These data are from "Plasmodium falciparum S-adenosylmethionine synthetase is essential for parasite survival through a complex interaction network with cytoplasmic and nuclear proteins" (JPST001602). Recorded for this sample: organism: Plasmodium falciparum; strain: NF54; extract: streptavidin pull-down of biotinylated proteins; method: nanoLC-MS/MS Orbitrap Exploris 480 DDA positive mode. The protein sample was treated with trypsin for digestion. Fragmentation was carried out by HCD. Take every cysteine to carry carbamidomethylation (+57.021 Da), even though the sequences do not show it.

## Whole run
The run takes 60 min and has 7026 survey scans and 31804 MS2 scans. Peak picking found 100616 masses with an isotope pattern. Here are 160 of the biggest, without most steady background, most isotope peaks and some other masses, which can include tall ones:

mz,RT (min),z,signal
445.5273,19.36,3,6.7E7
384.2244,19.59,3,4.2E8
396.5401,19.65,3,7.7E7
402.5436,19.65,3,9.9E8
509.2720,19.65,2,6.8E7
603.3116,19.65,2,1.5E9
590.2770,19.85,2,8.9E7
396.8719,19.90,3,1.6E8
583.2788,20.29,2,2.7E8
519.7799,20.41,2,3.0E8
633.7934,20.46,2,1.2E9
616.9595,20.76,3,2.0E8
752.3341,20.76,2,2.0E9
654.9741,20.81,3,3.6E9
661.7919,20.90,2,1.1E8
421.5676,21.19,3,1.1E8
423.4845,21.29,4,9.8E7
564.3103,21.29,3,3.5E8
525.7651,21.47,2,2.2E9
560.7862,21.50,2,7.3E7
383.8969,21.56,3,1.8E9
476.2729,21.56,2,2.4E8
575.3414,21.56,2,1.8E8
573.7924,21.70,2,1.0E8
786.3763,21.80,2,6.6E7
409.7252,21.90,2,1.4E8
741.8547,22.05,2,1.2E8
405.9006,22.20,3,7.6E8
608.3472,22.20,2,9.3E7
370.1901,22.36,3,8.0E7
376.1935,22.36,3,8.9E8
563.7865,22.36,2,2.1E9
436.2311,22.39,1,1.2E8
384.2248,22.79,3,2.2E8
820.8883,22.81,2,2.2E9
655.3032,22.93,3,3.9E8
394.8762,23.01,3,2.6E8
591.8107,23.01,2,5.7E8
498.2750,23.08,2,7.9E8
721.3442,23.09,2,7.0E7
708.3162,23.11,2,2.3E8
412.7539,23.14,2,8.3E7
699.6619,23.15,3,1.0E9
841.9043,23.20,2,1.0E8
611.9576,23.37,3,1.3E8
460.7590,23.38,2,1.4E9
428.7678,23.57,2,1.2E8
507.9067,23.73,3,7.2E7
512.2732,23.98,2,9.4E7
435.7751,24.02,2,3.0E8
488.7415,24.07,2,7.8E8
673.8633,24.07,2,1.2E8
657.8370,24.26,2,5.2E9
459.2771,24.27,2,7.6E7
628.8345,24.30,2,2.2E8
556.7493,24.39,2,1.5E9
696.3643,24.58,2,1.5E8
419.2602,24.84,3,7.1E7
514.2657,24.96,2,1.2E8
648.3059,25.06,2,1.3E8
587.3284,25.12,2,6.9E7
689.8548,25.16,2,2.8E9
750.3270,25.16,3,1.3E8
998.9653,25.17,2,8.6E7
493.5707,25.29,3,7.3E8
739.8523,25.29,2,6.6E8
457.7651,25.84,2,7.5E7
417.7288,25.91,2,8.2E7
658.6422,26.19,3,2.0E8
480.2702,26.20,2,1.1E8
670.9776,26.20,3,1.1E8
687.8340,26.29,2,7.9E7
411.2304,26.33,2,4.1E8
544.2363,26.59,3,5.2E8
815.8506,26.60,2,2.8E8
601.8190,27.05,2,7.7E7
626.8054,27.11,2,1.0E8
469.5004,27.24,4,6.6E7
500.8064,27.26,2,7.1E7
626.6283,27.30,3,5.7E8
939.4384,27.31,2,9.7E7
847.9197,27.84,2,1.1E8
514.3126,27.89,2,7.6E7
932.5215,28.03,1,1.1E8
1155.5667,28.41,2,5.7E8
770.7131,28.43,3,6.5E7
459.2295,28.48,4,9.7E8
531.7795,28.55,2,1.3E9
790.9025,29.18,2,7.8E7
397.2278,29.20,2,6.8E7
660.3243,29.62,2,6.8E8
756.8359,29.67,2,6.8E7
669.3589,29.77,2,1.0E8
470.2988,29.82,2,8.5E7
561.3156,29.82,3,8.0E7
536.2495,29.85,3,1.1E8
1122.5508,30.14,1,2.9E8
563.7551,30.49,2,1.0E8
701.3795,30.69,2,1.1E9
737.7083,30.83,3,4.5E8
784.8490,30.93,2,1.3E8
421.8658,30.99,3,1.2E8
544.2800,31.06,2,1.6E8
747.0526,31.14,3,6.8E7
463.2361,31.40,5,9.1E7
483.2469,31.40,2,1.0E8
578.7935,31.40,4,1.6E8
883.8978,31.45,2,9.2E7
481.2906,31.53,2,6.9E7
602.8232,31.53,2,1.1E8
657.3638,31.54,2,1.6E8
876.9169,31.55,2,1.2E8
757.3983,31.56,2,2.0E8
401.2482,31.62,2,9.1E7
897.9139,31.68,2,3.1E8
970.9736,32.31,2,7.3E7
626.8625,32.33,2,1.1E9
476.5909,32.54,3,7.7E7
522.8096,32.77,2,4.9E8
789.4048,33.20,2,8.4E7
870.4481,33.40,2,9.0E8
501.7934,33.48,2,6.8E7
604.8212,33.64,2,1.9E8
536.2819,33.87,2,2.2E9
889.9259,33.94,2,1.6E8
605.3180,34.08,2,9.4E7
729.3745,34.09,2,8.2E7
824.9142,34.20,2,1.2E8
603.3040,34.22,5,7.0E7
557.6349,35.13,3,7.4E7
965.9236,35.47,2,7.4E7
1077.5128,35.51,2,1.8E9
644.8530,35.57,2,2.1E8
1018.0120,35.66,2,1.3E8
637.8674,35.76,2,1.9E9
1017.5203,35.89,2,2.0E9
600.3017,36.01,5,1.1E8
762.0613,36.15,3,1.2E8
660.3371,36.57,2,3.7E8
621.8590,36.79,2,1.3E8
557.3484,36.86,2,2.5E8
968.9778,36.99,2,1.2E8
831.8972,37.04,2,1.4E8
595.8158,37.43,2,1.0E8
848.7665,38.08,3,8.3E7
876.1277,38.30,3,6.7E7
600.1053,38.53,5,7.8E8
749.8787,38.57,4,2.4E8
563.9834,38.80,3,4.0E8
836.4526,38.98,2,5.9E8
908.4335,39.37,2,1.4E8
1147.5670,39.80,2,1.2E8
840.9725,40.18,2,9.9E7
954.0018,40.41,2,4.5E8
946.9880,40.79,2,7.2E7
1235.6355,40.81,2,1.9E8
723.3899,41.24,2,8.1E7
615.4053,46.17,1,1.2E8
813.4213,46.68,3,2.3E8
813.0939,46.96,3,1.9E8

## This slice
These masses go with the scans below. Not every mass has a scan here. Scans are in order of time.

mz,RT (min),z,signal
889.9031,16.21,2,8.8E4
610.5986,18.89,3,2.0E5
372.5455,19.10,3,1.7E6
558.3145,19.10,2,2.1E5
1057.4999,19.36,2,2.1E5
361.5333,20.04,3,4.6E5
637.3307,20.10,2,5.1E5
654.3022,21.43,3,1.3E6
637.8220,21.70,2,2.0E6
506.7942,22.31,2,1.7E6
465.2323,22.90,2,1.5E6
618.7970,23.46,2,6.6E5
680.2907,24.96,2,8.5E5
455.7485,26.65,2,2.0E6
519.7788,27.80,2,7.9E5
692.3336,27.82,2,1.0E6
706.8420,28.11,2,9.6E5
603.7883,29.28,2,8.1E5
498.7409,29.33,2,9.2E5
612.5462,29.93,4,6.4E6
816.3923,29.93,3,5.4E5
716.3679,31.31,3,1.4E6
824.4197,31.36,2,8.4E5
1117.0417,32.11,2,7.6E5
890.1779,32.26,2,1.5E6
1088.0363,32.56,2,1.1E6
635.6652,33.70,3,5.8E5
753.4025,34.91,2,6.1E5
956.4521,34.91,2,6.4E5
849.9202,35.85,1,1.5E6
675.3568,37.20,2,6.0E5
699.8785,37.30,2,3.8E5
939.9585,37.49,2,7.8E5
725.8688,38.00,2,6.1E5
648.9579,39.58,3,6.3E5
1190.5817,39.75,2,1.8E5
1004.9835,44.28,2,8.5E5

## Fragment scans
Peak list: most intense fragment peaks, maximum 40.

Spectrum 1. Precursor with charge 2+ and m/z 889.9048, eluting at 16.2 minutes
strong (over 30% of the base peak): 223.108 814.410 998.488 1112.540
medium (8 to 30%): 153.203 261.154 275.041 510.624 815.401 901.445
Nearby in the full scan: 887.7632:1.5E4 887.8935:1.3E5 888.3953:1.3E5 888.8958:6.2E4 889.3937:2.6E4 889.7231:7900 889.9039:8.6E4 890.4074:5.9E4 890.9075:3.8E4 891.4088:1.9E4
Likeliest peptide: SYSTNNNPSPNDNLNK
ID confidence: 90%
Next best: none
Ion assignments:
261.154,y2
814.410,y7
901.445,y8
998.488,y9
1112.540,y10
223.108,a2

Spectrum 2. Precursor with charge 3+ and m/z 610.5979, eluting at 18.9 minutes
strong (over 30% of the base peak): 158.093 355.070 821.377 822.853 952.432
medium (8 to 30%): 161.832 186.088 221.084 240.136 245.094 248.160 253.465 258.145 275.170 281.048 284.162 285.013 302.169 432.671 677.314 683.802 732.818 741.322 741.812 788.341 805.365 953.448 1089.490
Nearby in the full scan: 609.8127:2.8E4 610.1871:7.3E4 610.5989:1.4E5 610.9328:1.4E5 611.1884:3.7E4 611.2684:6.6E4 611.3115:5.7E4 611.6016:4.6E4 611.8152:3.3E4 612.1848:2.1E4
Likeliest peptide: NAYDNYHFQGSEEQK
ID confidence: 99%
Next best: none
Ion assignments:
275.170,y2
677.314,y6
805.365,y7
952.432,y8
1089.490,y9
683.802,y11++
741.322,y12++
822.853,y13++
186.088,b2
258.145,y2-NH3
788.341,y7-NH3
158.093,a2

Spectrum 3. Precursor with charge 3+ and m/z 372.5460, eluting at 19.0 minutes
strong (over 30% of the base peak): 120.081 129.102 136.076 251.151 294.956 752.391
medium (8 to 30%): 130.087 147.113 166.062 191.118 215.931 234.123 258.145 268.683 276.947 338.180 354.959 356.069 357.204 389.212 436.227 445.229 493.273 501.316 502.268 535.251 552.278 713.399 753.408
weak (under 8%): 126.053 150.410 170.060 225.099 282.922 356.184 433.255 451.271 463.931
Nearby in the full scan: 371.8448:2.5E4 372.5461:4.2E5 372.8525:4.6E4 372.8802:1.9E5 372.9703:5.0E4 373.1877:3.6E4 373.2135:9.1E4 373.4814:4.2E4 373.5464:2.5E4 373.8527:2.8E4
Likeliest peptide: LLHSIYNQK
ID confidence: 99%
Next best: none
Ion assignments:
147.113,y1
389.212,y3
552.278,y4
752.391,y6
445.229,y7++
129.102,y1-H2O
130.087,y1-NH3
258.145,y2-NH3
535.251,y4-NH3
436.227,y7-H2O++
433.255,b4-H2O
338.180,internal LHS
136.076,Imm-Y

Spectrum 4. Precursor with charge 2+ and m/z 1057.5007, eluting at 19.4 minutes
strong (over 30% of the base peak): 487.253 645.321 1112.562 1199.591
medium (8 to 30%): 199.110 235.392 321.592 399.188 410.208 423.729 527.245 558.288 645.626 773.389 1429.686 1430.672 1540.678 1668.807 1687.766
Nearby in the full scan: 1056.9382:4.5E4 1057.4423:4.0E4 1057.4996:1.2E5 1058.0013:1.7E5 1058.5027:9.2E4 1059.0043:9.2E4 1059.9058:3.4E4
Likeliest peptide: SAPTAEQTESPELQSAPENK
ID confidence: 90%
Next best: none
Ion assignments:
487.253,y4
558.288,y5
645.321,y6
773.389,y7
1112.562,y10
1199.591,y11
1429.686,y13
410.208,b5-H2O
199.110,internal PT
399.188,internal PTAE
527.245,internal PTAEQ

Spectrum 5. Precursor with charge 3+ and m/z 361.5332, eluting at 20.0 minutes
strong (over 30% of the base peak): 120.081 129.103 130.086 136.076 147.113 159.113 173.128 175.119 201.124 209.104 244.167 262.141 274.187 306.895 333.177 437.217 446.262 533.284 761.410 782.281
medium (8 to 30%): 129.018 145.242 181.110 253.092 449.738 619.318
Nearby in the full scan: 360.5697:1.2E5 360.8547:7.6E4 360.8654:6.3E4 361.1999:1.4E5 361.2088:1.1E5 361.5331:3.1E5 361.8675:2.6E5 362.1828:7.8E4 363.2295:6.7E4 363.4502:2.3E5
Likeliest peptide: IAHDLSLADK
ID confidence: 99%
Next best: none
Ion assignments:
147.113,y1
262.141,y2
333.177,y3
446.262,y4
761.410,y7
449.738,y8++
437.217,b4
129.103,y1-H2O
130.086,y1-NH3
619.318,b6-H2O
173.128,internal LS-CO
181.110,internal AH-CO
201.124,internal LS
209.104,internal AH
253.092,internal HD

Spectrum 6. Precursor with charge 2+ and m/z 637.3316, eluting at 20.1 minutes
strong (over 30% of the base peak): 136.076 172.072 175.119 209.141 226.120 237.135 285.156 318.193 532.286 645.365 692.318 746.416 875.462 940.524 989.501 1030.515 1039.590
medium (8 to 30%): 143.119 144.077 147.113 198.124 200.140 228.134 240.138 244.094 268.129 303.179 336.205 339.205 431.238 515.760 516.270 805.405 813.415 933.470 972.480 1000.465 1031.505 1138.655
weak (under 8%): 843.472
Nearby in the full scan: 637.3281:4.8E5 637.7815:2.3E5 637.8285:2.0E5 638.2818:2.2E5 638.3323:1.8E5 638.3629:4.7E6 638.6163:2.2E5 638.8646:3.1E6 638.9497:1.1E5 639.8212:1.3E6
Likeliest peptide: NGLNETLTQQR
ID confidence: 99%
Next best: none
Ion assignments:
175.119,y1
303.179,y2
431.238,y3
532.286,y4
645.365,y5
746.416,y6
875.462,y7
989.501,y8
172.072,b2
285.156,b3
972.480,y8-NH3
268.129,b3-NH3
144.077,a2

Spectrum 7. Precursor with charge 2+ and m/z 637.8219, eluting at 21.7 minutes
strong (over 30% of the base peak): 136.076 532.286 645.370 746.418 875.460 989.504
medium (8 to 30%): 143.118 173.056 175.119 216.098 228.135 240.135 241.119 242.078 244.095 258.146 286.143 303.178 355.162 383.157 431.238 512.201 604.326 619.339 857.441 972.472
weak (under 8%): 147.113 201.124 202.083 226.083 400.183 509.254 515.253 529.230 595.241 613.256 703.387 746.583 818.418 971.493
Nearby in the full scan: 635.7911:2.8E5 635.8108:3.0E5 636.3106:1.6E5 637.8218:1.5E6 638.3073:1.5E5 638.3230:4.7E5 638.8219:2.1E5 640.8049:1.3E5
Relative to scan 6, this peptide measures about 0.98 Da heavier. Recurring here: scan 6's y1, y2, y3, y4, y5, y6, y7 and y8. Shifted by that mass: scan 6's b2 to 173.056, b3 to 286.143.
Likeliest peptide: N[Deamidated]GLNETLTQQR
ID confidence: 95%
Next best: none
Ion assignments:
175.119,y1
303.178,y2
431.238,y3
532.286,y4
645.370,y5
746.418,y6
875.460,y7
989.504,y8
173.056,b2
286.143,b3
400.183,b4
529.230,b5
972.472,b9
515.253,y4-NH3
971.493,y8-H2O
383.157,b4-NH3
512.201,b5-NH3
258.146,a3
216.098,internal NE-CO
226.083,internal NE-H2O
228.135,internal LN
244.095,internal NE

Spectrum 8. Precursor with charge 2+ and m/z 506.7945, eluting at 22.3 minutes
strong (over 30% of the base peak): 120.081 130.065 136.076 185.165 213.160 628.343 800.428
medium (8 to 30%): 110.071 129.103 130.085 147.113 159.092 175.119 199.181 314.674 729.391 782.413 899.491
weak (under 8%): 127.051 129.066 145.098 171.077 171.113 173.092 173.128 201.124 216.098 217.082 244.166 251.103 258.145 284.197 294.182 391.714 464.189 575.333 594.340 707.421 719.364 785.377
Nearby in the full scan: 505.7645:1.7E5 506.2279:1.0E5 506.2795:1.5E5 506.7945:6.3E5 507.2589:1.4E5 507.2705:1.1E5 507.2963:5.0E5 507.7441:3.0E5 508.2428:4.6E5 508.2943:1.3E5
Likeliest peptide: LVATPNIER
ID confidence: 99%
Next best: none
Ion assignments:
175.119,y1
628.343,y5
314.674,y5++
729.391,y6
800.428,y7
899.491,y8
213.160,b2
284.197,b3
782.413,y7-H2O
391.714,y7-H2O++
185.165,a2
145.098,internal AT-CO
171.113,internal VA
173.092,internal AT

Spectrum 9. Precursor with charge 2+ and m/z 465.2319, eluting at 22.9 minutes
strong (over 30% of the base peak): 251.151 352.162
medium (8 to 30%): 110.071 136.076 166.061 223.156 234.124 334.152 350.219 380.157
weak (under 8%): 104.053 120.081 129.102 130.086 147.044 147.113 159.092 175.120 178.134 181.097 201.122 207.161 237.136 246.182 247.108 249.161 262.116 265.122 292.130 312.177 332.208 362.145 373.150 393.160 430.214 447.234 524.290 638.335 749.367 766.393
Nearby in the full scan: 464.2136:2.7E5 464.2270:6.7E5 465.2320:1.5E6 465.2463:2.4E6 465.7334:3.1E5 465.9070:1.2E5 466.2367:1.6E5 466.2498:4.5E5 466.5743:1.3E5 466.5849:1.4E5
Likeliest peptide: YQNFMVK
ID confidence: 99%
Next best: none
Ion assignments:
147.113,y1
246.182,y2
524.290,y4
638.335,y5
766.393,y6
292.130,b2
129.102,y1-H2O
130.086,y1-NH3
749.367,y6-NH3
104.053,Imm-M
120.081,Imm-F
136.076,Imm-Y

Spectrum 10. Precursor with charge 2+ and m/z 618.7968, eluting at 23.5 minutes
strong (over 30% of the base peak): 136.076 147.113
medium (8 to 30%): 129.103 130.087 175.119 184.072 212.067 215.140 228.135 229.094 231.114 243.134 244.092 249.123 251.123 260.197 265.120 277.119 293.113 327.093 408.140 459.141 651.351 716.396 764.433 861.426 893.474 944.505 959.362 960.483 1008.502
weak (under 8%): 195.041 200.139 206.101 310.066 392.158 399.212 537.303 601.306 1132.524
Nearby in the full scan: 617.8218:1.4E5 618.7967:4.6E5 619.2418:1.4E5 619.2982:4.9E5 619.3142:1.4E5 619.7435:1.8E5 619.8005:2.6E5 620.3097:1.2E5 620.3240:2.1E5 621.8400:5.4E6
Likeliest peptide: NNDELNNYIK
ID confidence: 99%
Next best: none
Ion assignments:
147.113,y1
260.197,y2
537.303,y4
651.351,y5
764.433,y6
893.474,y7
1008.502,y8
229.094,b2
129.103,y1-H2O
130.087,y1-NH3
212.067,b2-NH3
327.093,b3-NH3
200.139,internal LN-CO
215.140,internal EL-CO
228.135,internal LN
243.134,internal EL
392.158,internal NNY
136.076,Imm-Y

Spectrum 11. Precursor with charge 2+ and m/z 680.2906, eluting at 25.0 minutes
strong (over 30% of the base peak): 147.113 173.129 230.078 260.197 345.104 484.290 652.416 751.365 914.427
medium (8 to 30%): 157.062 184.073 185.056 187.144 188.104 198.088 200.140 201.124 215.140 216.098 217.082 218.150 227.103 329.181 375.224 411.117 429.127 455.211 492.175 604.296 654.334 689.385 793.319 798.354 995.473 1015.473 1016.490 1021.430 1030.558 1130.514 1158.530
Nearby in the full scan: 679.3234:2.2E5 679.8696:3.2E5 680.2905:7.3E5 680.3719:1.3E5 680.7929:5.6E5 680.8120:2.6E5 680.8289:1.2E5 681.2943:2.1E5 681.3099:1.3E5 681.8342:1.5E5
Likeliest peptide: NN[Deamidated]DTYFNDDIK
ID confidence: 75%
Next best: N[Deamidated]NDTYFNDDIK [20%]
The site of the modification is ambiguous.
Ion assignments under the best match:
147.113,y1
260.197,y2
375.224,y3
604.296,y5
751.365,y6
914.427,y7
1015.473,y8
1130.514,y9
230.078,b2
345.104,b3
429.127,b4-NH3
492.175,internal FNDD

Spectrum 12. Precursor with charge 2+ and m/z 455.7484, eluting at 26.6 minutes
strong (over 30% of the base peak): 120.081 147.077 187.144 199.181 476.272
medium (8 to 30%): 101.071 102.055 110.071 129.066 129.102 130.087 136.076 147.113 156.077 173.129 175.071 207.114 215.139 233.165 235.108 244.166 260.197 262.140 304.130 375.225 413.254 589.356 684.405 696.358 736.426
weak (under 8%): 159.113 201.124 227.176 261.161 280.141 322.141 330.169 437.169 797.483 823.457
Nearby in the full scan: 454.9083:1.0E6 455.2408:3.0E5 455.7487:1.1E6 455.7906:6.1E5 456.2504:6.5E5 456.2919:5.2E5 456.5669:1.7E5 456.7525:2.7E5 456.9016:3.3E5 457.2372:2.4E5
Likeliest peptide: TISFSDIK
ID confidence: 99%
Next best: none
Ion assignments:
147.113,y1
260.197,y2
375.225,y3
696.358,y6
215.139,b2
129.102,y1-H2O
130.087,y1-NH3
187.144,a2
304.130,internal SFS-H2O
322.141,internal SFS
437.169,internal SFSD
120.081,Imm-F

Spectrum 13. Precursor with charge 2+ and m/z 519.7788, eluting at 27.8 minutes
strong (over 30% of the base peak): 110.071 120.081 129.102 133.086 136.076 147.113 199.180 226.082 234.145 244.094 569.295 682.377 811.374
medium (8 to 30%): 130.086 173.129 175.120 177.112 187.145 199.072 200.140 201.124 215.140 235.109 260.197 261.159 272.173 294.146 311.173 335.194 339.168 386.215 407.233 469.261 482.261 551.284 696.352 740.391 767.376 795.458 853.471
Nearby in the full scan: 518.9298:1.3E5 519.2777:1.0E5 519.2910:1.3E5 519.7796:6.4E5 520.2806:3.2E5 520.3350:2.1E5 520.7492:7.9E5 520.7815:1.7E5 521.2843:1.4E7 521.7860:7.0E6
Likeliest peptide: ENLISFTSK
ID confidence: 99%
Next best: none
Ion assignments:
147.113,y1
234.145,y2
335.194,y3
482.261,y4
569.295,y5
682.377,y6
795.458,y7
244.094,b2
129.102,y1-H2O
130.086,y1-NH3
551.284,y5-H2O
226.082,b2-H2O
339.168,b3-H2O
173.129,internal IS-CO
201.124,internal IS
235.109,internal SF
120.081,Imm-F

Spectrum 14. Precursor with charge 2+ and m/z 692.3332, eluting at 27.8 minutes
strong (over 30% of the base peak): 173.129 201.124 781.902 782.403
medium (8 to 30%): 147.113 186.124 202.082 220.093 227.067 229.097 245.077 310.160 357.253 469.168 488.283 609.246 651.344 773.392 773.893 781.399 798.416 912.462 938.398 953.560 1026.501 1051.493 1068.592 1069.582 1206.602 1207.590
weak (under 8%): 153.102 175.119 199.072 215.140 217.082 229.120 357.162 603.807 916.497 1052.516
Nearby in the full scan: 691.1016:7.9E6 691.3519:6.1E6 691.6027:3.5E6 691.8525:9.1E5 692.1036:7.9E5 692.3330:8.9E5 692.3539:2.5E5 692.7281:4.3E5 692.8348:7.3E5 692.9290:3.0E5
Likeliest peptide: EDINNFYNNLK
ID confidence: 99%
Next best: none
Ion assignments:
147.113,y1
488.283,y4
651.344,y5
798.416,y6
912.462,y7
1026.501,y8
245.077,b2
227.067,b2-H2O
217.082,a2

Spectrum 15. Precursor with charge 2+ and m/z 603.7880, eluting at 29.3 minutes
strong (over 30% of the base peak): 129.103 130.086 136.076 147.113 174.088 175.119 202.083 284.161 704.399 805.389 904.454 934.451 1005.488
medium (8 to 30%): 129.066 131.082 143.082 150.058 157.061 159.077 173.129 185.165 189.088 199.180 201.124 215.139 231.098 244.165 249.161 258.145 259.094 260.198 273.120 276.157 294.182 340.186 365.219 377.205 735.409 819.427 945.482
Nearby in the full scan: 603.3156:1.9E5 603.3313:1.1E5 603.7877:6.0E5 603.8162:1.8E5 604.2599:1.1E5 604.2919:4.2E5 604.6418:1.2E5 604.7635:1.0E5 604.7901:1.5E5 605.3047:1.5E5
Likeliest peptide: NSADDPLEAFK
ID confidence: 99%
Next best: none
Ion assignments:
147.113,y1
294.182,y2
365.219,y3
704.399,y6
819.427,y7
934.451,y8
1005.488,y9
202.083,b2
273.120,b3
129.103,y1-H2O
130.086,y1-NH3
174.088,a2
340.186,internal PLE

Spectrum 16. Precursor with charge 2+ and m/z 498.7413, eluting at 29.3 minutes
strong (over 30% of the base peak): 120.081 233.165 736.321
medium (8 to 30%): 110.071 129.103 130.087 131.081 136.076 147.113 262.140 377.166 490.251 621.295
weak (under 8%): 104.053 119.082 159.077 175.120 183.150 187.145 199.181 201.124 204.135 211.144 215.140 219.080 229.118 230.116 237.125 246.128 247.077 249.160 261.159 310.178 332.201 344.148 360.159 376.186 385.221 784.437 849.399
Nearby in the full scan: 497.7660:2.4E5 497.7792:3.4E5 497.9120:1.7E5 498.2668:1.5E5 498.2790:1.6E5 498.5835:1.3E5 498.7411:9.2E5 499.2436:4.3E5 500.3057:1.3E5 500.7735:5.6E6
Likeliest peptide: FIDMLDDK
ID confidence: 99%
Next best: none
Ion assignments:
147.113,y1
262.140,y2
377.166,y3
490.251,y4
621.295,y5
736.321,y6
849.399,y7
261.159,b2
376.186,b3
129.103,y1-H2O
130.087,y1-NH3
233.165,a2
201.124,internal ID-CO
219.080,internal DM-CO
229.118,internal ID
247.077,internal DM
360.159,internal IDM
104.053,Imm-M
120.081,Imm-F

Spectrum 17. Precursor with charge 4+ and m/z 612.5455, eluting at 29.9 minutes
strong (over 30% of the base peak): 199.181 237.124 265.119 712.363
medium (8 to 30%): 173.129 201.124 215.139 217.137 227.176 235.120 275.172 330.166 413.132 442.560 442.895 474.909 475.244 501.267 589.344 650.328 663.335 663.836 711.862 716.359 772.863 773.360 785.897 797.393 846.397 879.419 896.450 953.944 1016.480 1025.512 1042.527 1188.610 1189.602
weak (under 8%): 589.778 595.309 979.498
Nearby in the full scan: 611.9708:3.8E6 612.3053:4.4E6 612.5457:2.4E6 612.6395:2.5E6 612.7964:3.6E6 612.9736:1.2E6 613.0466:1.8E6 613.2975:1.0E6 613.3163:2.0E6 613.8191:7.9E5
Likeliest peptide: IIEGEDVFDLHYHYTNPEQK
ID confidence: 90%
Next best: none
Ion assignments:
275.172,y2
501.267,y4
716.359,y6
879.419,y7
1016.480,y8
772.863,y12++
846.397,y13++
227.176,b2
199.181,a2
773.360,y12++ M+1
Likely co-fragmented peptide: SIEVFGQFNGK, 2+, precursor 613.32. Ions: b2 201.124, b3 330.166, y6 650.328, y7 797.393, y9 1025.512

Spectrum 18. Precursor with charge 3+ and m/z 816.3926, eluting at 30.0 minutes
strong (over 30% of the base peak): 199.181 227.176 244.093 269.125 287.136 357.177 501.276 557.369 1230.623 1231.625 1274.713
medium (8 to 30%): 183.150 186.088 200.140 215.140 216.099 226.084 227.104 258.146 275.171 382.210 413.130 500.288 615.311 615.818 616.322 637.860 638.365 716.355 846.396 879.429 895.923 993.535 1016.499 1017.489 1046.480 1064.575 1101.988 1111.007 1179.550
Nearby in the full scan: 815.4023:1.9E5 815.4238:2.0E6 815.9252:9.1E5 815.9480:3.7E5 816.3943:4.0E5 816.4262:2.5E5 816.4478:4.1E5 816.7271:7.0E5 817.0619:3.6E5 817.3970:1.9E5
The same neutral mass as scan 17, in a different charge state and at about the same time. Shared peaks include that scan's b2, y2, y4, y6, y7, y8 and y13++.
Likeliest peptide: IIEGEDVFDLHYHYTNPEQK
ID confidence: 99%
Next best: none
Ion assignments:
275.171,y2
501.276,y4
615.311,y5
716.355,y6
879.429,y7
1016.499,y8
1179.550,y9
846.396,y13++
895.923,y14++
1046.480,y17++
1111.007,y18++
227.176,b2
258.146,y2-NH3
1101.988,y18-H2O++
199.181,a2

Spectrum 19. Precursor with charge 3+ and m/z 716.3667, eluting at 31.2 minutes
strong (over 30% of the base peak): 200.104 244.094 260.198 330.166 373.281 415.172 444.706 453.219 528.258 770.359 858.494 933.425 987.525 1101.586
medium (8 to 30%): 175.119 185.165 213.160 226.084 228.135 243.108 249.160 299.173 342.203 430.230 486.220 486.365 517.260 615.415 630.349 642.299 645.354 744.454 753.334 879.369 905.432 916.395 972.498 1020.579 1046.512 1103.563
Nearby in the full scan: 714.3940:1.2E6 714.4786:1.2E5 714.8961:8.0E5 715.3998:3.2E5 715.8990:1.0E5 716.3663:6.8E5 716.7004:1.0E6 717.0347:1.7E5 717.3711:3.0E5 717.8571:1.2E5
Likeliest peptide: YNHINQYLNENEEILLK
ID confidence: 99%
Next best: none
Ion assignments:
260.198,y2
373.281,y3
486.365,y4
615.415,y5
744.454,y6
858.494,y7
987.525,y8
1101.586,y9
415.172,b3
528.258,b4
642.299,b5
770.359,b6
933.425,b7
1046.512,b8
753.334,b6-NH3
916.395,b7-NH3
905.432,a7
226.084,internal NE-H2O
228.135,internal IN
243.108,internal NQ
244.094,internal NE
486.220,internal NEEI

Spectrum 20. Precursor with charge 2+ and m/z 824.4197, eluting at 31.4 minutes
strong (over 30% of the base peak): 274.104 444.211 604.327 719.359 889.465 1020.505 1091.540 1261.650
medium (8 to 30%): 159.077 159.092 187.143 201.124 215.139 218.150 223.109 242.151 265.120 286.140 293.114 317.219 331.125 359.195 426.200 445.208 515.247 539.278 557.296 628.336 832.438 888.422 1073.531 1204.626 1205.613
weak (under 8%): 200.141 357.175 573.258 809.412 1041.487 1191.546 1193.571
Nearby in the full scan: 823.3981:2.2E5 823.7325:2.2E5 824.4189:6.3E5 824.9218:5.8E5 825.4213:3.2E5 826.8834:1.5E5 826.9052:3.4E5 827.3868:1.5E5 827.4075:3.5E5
Likeliest peptide: SADIGIAMGIN[Deamidated]GTEVAK
ID confidence: 99%
Next best: none
Ion assignments:
218.150,y2
317.219,y3
604.327,y6
719.359,y7
832.438,y8
889.465,y9
1020.505,y10
1091.540,y11
1204.626,y12
1261.650,y13
159.077,b2
274.104,b3
444.211,b5
557.296,b6
628.336,b7
200.141,y2-H2O
201.124,y2-NH3
1073.531,y11-H2O
426.200,b5-H2O
539.278,b6-H2O
242.151,internal GIA
286.140,internal DIG
357.175,internal ADIG

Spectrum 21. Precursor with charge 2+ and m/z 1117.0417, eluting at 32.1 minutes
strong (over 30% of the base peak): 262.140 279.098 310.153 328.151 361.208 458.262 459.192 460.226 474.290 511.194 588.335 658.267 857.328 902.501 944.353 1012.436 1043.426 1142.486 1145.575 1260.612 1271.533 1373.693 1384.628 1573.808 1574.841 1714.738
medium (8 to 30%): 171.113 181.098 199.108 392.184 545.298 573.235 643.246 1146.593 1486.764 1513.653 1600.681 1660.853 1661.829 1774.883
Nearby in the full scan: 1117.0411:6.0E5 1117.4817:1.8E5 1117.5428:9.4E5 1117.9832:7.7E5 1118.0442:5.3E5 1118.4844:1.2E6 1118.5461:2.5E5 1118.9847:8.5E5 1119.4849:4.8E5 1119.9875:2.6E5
Likeliest peptide: PTEMNSSLLDNESNLNLVDK
ID confidence: 99%
Next best: none
Ion assignments:
262.140,y2
361.208,y3
474.290,y4
588.335,y5
902.501,y8
1145.575,y10
1260.612,y11
1373.693,y12
1486.764,y13
1573.808,y14
1660.853,y15
1774.883,y16
199.108,b2
328.151,b3
459.192,b4
573.235,b5
181.098,b2-H2O
643.246,b6-NH3
171.113,a2

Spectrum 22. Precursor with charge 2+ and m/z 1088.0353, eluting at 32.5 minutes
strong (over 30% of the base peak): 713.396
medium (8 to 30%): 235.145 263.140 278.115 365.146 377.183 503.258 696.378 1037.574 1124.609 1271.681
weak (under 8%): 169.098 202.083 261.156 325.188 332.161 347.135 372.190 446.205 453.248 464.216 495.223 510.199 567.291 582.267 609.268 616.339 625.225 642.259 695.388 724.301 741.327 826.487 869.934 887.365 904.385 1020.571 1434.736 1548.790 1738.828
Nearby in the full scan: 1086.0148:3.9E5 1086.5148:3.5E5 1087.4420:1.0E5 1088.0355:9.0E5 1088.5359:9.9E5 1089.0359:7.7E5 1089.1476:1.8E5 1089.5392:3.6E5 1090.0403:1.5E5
Likeliest peptide: VYNSYNYFSPNIPLNQNK
ID confidence: 99%
Next best: none
Ion assignments:
261.156,y2
503.258,y4
616.339,y5
713.396,y6
826.487,y7
1037.574,y9
1124.609,y10
1271.681,y11
1434.736,y12
1548.790,y13
263.140,b2
377.183,b3
464.216,b4
741.327,b6
904.385,b7
372.190,y3-NH3
696.378,y6-NH3
446.205,b4-H2O
609.268,b5-H2O
724.301,b6-NH3
887.365,b7-NH3
235.145,a2
202.083,internal NS
278.115,internal YN
325.188,internal PNI
332.161,internal FSP
347.135,internal YNS-H2O
365.146,internal YNS
453.248,internal PLNQ
495.223,internal YFSP
567.291,internal PLNQN

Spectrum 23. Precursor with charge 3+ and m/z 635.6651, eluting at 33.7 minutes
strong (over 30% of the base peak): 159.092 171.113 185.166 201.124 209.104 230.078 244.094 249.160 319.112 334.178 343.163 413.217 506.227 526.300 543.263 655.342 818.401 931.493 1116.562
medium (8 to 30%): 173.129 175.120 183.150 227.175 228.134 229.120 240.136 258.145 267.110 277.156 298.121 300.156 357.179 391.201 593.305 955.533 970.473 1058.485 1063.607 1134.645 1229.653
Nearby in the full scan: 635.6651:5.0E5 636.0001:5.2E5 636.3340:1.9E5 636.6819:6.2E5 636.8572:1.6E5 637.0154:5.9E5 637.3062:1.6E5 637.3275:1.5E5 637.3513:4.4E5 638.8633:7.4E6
Likeliest peptide: GLYINDIGQIYEIHEK
ID confidence: 99%
Next best: none
Ion assignments:
413.217,y3
526.300,y4
655.342,y5
818.401,y6
931.493,y7
1116.562,y9
1229.653,y10
171.113,b2
334.178,b3
258.145,y2-H2O
343.163,internal IND
391.201,internal YIN
506.227,internal YIND

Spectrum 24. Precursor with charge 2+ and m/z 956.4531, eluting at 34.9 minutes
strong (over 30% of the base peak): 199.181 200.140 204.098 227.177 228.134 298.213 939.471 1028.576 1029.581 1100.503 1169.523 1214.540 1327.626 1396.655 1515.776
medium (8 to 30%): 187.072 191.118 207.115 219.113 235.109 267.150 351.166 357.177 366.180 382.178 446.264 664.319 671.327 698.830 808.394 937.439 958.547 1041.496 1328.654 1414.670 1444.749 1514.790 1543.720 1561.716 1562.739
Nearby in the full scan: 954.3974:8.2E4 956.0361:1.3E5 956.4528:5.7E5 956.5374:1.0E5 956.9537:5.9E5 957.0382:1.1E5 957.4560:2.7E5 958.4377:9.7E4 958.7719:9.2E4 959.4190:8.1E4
Likeliest peptide: NIETNVHEYNISFFAN
ID confidence: 99%
Next best: none
Ion assignments:
204.098,y2
351.166,y3
228.134,b2
357.177,b3
808.394,b7
937.439,b8
1100.503,b9
1214.540,b10
1327.626,b11
664.319,b11++
1414.670,b12
1561.716,b13
187.072,y2-NH3
1396.655,b12-H2O
698.830,b12-H2O++
1543.720,b13-H2O
200.140,a2
191.118,internal FA-CO
207.115,internal SF-CO
219.113,internal FA
235.109,internal SF
366.180,internal VHE
382.178,internal SFF

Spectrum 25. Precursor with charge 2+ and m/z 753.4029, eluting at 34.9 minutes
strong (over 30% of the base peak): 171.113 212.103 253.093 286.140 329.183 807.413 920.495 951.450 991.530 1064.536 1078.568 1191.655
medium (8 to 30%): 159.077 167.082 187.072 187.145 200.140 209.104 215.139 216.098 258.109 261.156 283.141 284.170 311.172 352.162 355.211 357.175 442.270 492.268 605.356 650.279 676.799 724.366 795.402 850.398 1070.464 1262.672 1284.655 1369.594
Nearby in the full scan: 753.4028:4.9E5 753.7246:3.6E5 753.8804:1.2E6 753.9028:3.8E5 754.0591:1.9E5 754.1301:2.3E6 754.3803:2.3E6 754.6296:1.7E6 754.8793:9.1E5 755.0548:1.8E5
Likeliest peptide: ITNLLTSIEMENK
ID confidence: 99%
Next best: none
Ion assignments:
261.156,y2
650.279,y5
850.398,y7
951.450,y8
1064.536,y9
215.139,b2
329.183,b3
442.270,b4
311.172,b3-H2O
187.145,a2
Likely co-fragmented peptide: VADALTNAVAHVDDM[Oxidation]PNALSALSDLHAHK, 4+, precursor 753.88. Ions: b2 171.113, y2 284.170, b3 286.140, y3 355.211, b4 357.175, y4 492.268, y5 605.356, y7 807.413, y8 920.495, y9 991.530, y10 1078.568, y11 1191.655

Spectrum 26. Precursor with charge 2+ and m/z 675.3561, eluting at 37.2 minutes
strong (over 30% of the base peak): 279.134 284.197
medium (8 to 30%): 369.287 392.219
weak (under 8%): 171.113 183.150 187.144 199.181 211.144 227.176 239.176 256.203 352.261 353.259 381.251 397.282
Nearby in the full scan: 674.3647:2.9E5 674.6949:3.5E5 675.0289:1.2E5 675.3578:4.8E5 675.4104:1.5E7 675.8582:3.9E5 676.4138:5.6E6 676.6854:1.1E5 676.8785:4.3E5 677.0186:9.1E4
Likeliest peptide: TLSSLFYLDYK
ID confidence: 60%
Next best: other [40%]
Ion assignments:
187.144,a2

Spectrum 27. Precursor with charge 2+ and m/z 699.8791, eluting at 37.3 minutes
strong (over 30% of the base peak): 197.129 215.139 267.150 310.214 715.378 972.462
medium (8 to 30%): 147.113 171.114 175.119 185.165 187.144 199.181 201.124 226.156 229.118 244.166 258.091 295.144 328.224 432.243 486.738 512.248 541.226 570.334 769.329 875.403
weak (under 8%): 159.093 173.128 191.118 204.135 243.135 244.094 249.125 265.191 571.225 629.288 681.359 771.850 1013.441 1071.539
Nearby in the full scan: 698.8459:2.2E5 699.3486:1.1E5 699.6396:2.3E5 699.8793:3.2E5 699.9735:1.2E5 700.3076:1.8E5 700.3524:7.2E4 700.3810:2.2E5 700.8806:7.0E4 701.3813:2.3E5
Likeliest peptide: ITLVPCPWLDGK
ID confidence: 99%
Next best: none
Ion assignments:
147.113,y1
204.135,y2
432.243,y4
715.378,y6
875.403,y7
972.462,y8
486.738,y8++
1071.539,y9
215.139,b2
328.224,b3
197.129,b2-H2O
310.214,b3-H2O
187.144,a2
201.124,internal LD-CO
229.118,internal LD
258.091,internal PC
512.248,internal PWLD
541.226,internal PCPW
159.093,Imm-W

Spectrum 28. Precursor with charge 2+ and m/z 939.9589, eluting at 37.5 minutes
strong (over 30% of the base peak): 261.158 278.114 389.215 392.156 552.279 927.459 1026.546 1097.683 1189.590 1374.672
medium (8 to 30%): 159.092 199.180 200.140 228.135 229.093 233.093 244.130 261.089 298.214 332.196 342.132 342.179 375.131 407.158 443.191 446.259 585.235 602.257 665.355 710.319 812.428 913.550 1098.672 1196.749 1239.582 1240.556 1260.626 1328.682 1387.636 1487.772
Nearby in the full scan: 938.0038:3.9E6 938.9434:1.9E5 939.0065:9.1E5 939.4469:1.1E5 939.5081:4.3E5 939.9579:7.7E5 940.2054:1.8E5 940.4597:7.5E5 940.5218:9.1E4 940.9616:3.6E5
Likeliest peptide: YNNLNAYVDFIYGANK
ID confidence: 99%
Next best: none
Ion assignments:
261.158,y2
332.196,y3
389.215,y4
552.279,y5
665.355,y6
812.428,y7
927.459,y8
1189.590,y10
1260.626,y11
1374.672,y12
1487.772,y13
278.114,b2
392.156,b3
244.130,y2-NH3
261.089,b2-NH3
375.131,b3-NH3
602.257,b5-NH3
200.140,internal NL-CO
228.135,internal NL
229.093,internal NN
342.179,internal NNL

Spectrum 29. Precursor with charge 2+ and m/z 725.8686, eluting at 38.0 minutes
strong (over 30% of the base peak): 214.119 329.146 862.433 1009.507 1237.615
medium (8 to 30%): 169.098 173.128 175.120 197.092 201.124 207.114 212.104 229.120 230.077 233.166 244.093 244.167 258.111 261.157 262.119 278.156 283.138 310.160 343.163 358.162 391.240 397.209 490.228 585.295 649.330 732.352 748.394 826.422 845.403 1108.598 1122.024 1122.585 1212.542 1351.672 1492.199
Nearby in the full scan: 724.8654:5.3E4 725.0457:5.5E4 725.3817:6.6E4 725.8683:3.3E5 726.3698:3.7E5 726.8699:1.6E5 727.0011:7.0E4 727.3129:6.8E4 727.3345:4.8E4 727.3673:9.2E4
Likeliest peptide: VNDIFNVEEIMK
ID confidence: 99%
Next best: none
Ion assignments:
278.156,y2
391.240,y3
649.330,y5
748.394,y6
862.433,y7
1009.507,y8
1122.585,y9
1237.615,y10
1351.672,y11
214.119,b2
329.146,b3
845.403,y7-NH3
197.092,b2-NH3
201.124,internal DI-CO
229.120,internal DI
230.077,internal ND
262.119,internal FN
343.163,internal NDI
358.162,internal VEE
490.228,internal NDIF

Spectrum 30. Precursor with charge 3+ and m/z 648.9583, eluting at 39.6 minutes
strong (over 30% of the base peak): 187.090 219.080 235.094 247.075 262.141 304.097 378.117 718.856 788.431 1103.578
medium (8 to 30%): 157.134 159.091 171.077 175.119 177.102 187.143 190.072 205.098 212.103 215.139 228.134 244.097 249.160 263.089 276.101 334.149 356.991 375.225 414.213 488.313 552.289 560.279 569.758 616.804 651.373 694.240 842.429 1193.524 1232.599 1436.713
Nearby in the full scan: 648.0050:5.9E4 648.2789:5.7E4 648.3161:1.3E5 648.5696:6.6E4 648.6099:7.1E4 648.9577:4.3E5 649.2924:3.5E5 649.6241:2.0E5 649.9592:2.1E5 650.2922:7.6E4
Likeliest peptide: MMDMGFEDTVHYILDK
ID confidence: 99%
Next best: none
Ion assignments:
262.141,y2
375.225,y3
488.313,y4
651.373,y5
788.431,y6
1103.578,y9
552.289,y9++
1436.713,y12
718.856,y12++
263.089,b2
378.117,b3
235.094,a2
177.102,internal GF-CO
205.098,internal GF
219.080,internal MD-CO
247.075,internal MD
304.097,internal DMG
414.213,internal HYI

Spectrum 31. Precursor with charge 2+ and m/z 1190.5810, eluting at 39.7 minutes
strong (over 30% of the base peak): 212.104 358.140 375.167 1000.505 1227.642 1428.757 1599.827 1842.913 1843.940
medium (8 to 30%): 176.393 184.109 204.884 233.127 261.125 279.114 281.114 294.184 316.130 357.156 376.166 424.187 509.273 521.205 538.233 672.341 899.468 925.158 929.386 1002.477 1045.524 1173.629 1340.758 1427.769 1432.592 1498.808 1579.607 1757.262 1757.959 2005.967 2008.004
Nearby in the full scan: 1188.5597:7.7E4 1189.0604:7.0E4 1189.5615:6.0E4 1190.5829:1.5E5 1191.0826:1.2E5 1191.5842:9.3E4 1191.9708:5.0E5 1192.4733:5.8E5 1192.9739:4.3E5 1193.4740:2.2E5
Likeliest peptide: NPYYGGETASLNLTNLYNTFK
ID confidence: 99%
Next best: none
Ion assignments:
294.184,y2
509.273,y4
672.341,y5
899.468,y7
1000.505,y8
1227.642,y10
1427.769,y12
1498.808,y13
1599.827,y14
1842.913,y17
2005.967,y18
212.104,b2
375.167,b3
538.233,b4
357.156,b3-H2O
358.140,b3-NH3
521.205,b4-NH3
184.109,a2
233.127,internal PY-CO
261.125,internal PY
424.187,internal PYY

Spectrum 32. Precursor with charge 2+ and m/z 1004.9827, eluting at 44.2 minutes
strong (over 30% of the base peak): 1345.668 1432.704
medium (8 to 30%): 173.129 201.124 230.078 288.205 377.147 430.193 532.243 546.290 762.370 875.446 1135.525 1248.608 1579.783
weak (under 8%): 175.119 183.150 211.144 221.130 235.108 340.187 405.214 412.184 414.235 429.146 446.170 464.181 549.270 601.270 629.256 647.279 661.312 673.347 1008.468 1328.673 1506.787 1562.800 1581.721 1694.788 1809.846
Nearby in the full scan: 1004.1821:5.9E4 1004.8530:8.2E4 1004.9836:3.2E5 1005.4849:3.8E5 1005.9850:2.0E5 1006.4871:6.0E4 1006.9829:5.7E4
Likeliest peptide: SLNDFSPLEMLTDEEIR
ID confidence: 99%
Next best: none
Ion assignments:
175.119,y1
288.205,y2
546.290,y4
661.312,y5
762.370,y6
875.446,y7
1135.525,y9
1248.608,y10
1345.668,y11
673.347,y11++
1432.704,y12
1579.783,y13
1694.788,y14
201.124,b2
430.193,b4
412.184,b4-H2O
647.279,b6-NH3
173.129,a2
183.150,internal PL-CO
211.144,internal PL
230.078,internal ND
235.108,internal FS
340.187,internal PLE
377.147,internal NDF
464.181,internal NDFS

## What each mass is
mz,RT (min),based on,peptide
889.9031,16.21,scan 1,SYSTNNNPSPNDNLNK
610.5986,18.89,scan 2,NAYDNYHFQGSEEQK
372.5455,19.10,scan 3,LLHSIYNQK
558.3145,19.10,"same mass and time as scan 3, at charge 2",LLHSIYNQK
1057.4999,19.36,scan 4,SAPTAEQTESPELQSAPENK
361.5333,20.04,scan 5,IAHDLSLADK
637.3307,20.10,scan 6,NGLNETLTQQR
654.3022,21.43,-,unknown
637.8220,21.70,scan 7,N[Deamidated]GLNETLTQQR
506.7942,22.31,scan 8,LVATPNIER
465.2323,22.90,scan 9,YQNFMVK
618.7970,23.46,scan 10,NNDELNNYIK
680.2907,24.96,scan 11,NN[Deamidated]DTYFNDDIK (site uncertain)
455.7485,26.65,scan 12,TISFSDIK
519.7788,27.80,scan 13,ENLISFTSK
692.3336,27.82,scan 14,EDINNFYNNLK
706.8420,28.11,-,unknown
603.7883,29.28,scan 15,NSADDPLEAFK
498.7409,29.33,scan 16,FIDMLDDK
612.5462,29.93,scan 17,IIEGEDVFDLHYHYTNPEQK
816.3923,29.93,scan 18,IIEGEDVFDLHYHYTNPEQK
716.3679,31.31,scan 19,YNHINQYLNENEEILLK
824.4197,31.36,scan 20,SADIGIAMGIN[Deamidated]GTEVAK
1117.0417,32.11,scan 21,PTEMNSSLLDNESNLNLVDK
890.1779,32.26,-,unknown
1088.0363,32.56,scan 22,VYNSYNYFSPNIPLNQNK
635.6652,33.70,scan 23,GLYINDIGQIYEIHEK
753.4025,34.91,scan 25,ITNLLTSIEMENK
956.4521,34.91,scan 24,NIETNVHEYNISFFAN
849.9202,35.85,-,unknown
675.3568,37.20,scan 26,TLSSLFYLDYK (uncertain)
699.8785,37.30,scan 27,ITLVPCPWLDGK
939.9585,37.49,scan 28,YNNLNAYVDFIYGANK
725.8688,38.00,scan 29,VNDIFNVEEIMK
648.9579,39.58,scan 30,MMDMGFEDTVHYILDK
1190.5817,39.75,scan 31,NPYYGGETASLNLTNLYNTFK
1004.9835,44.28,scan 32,SLNDFSPLEMLTDEEIR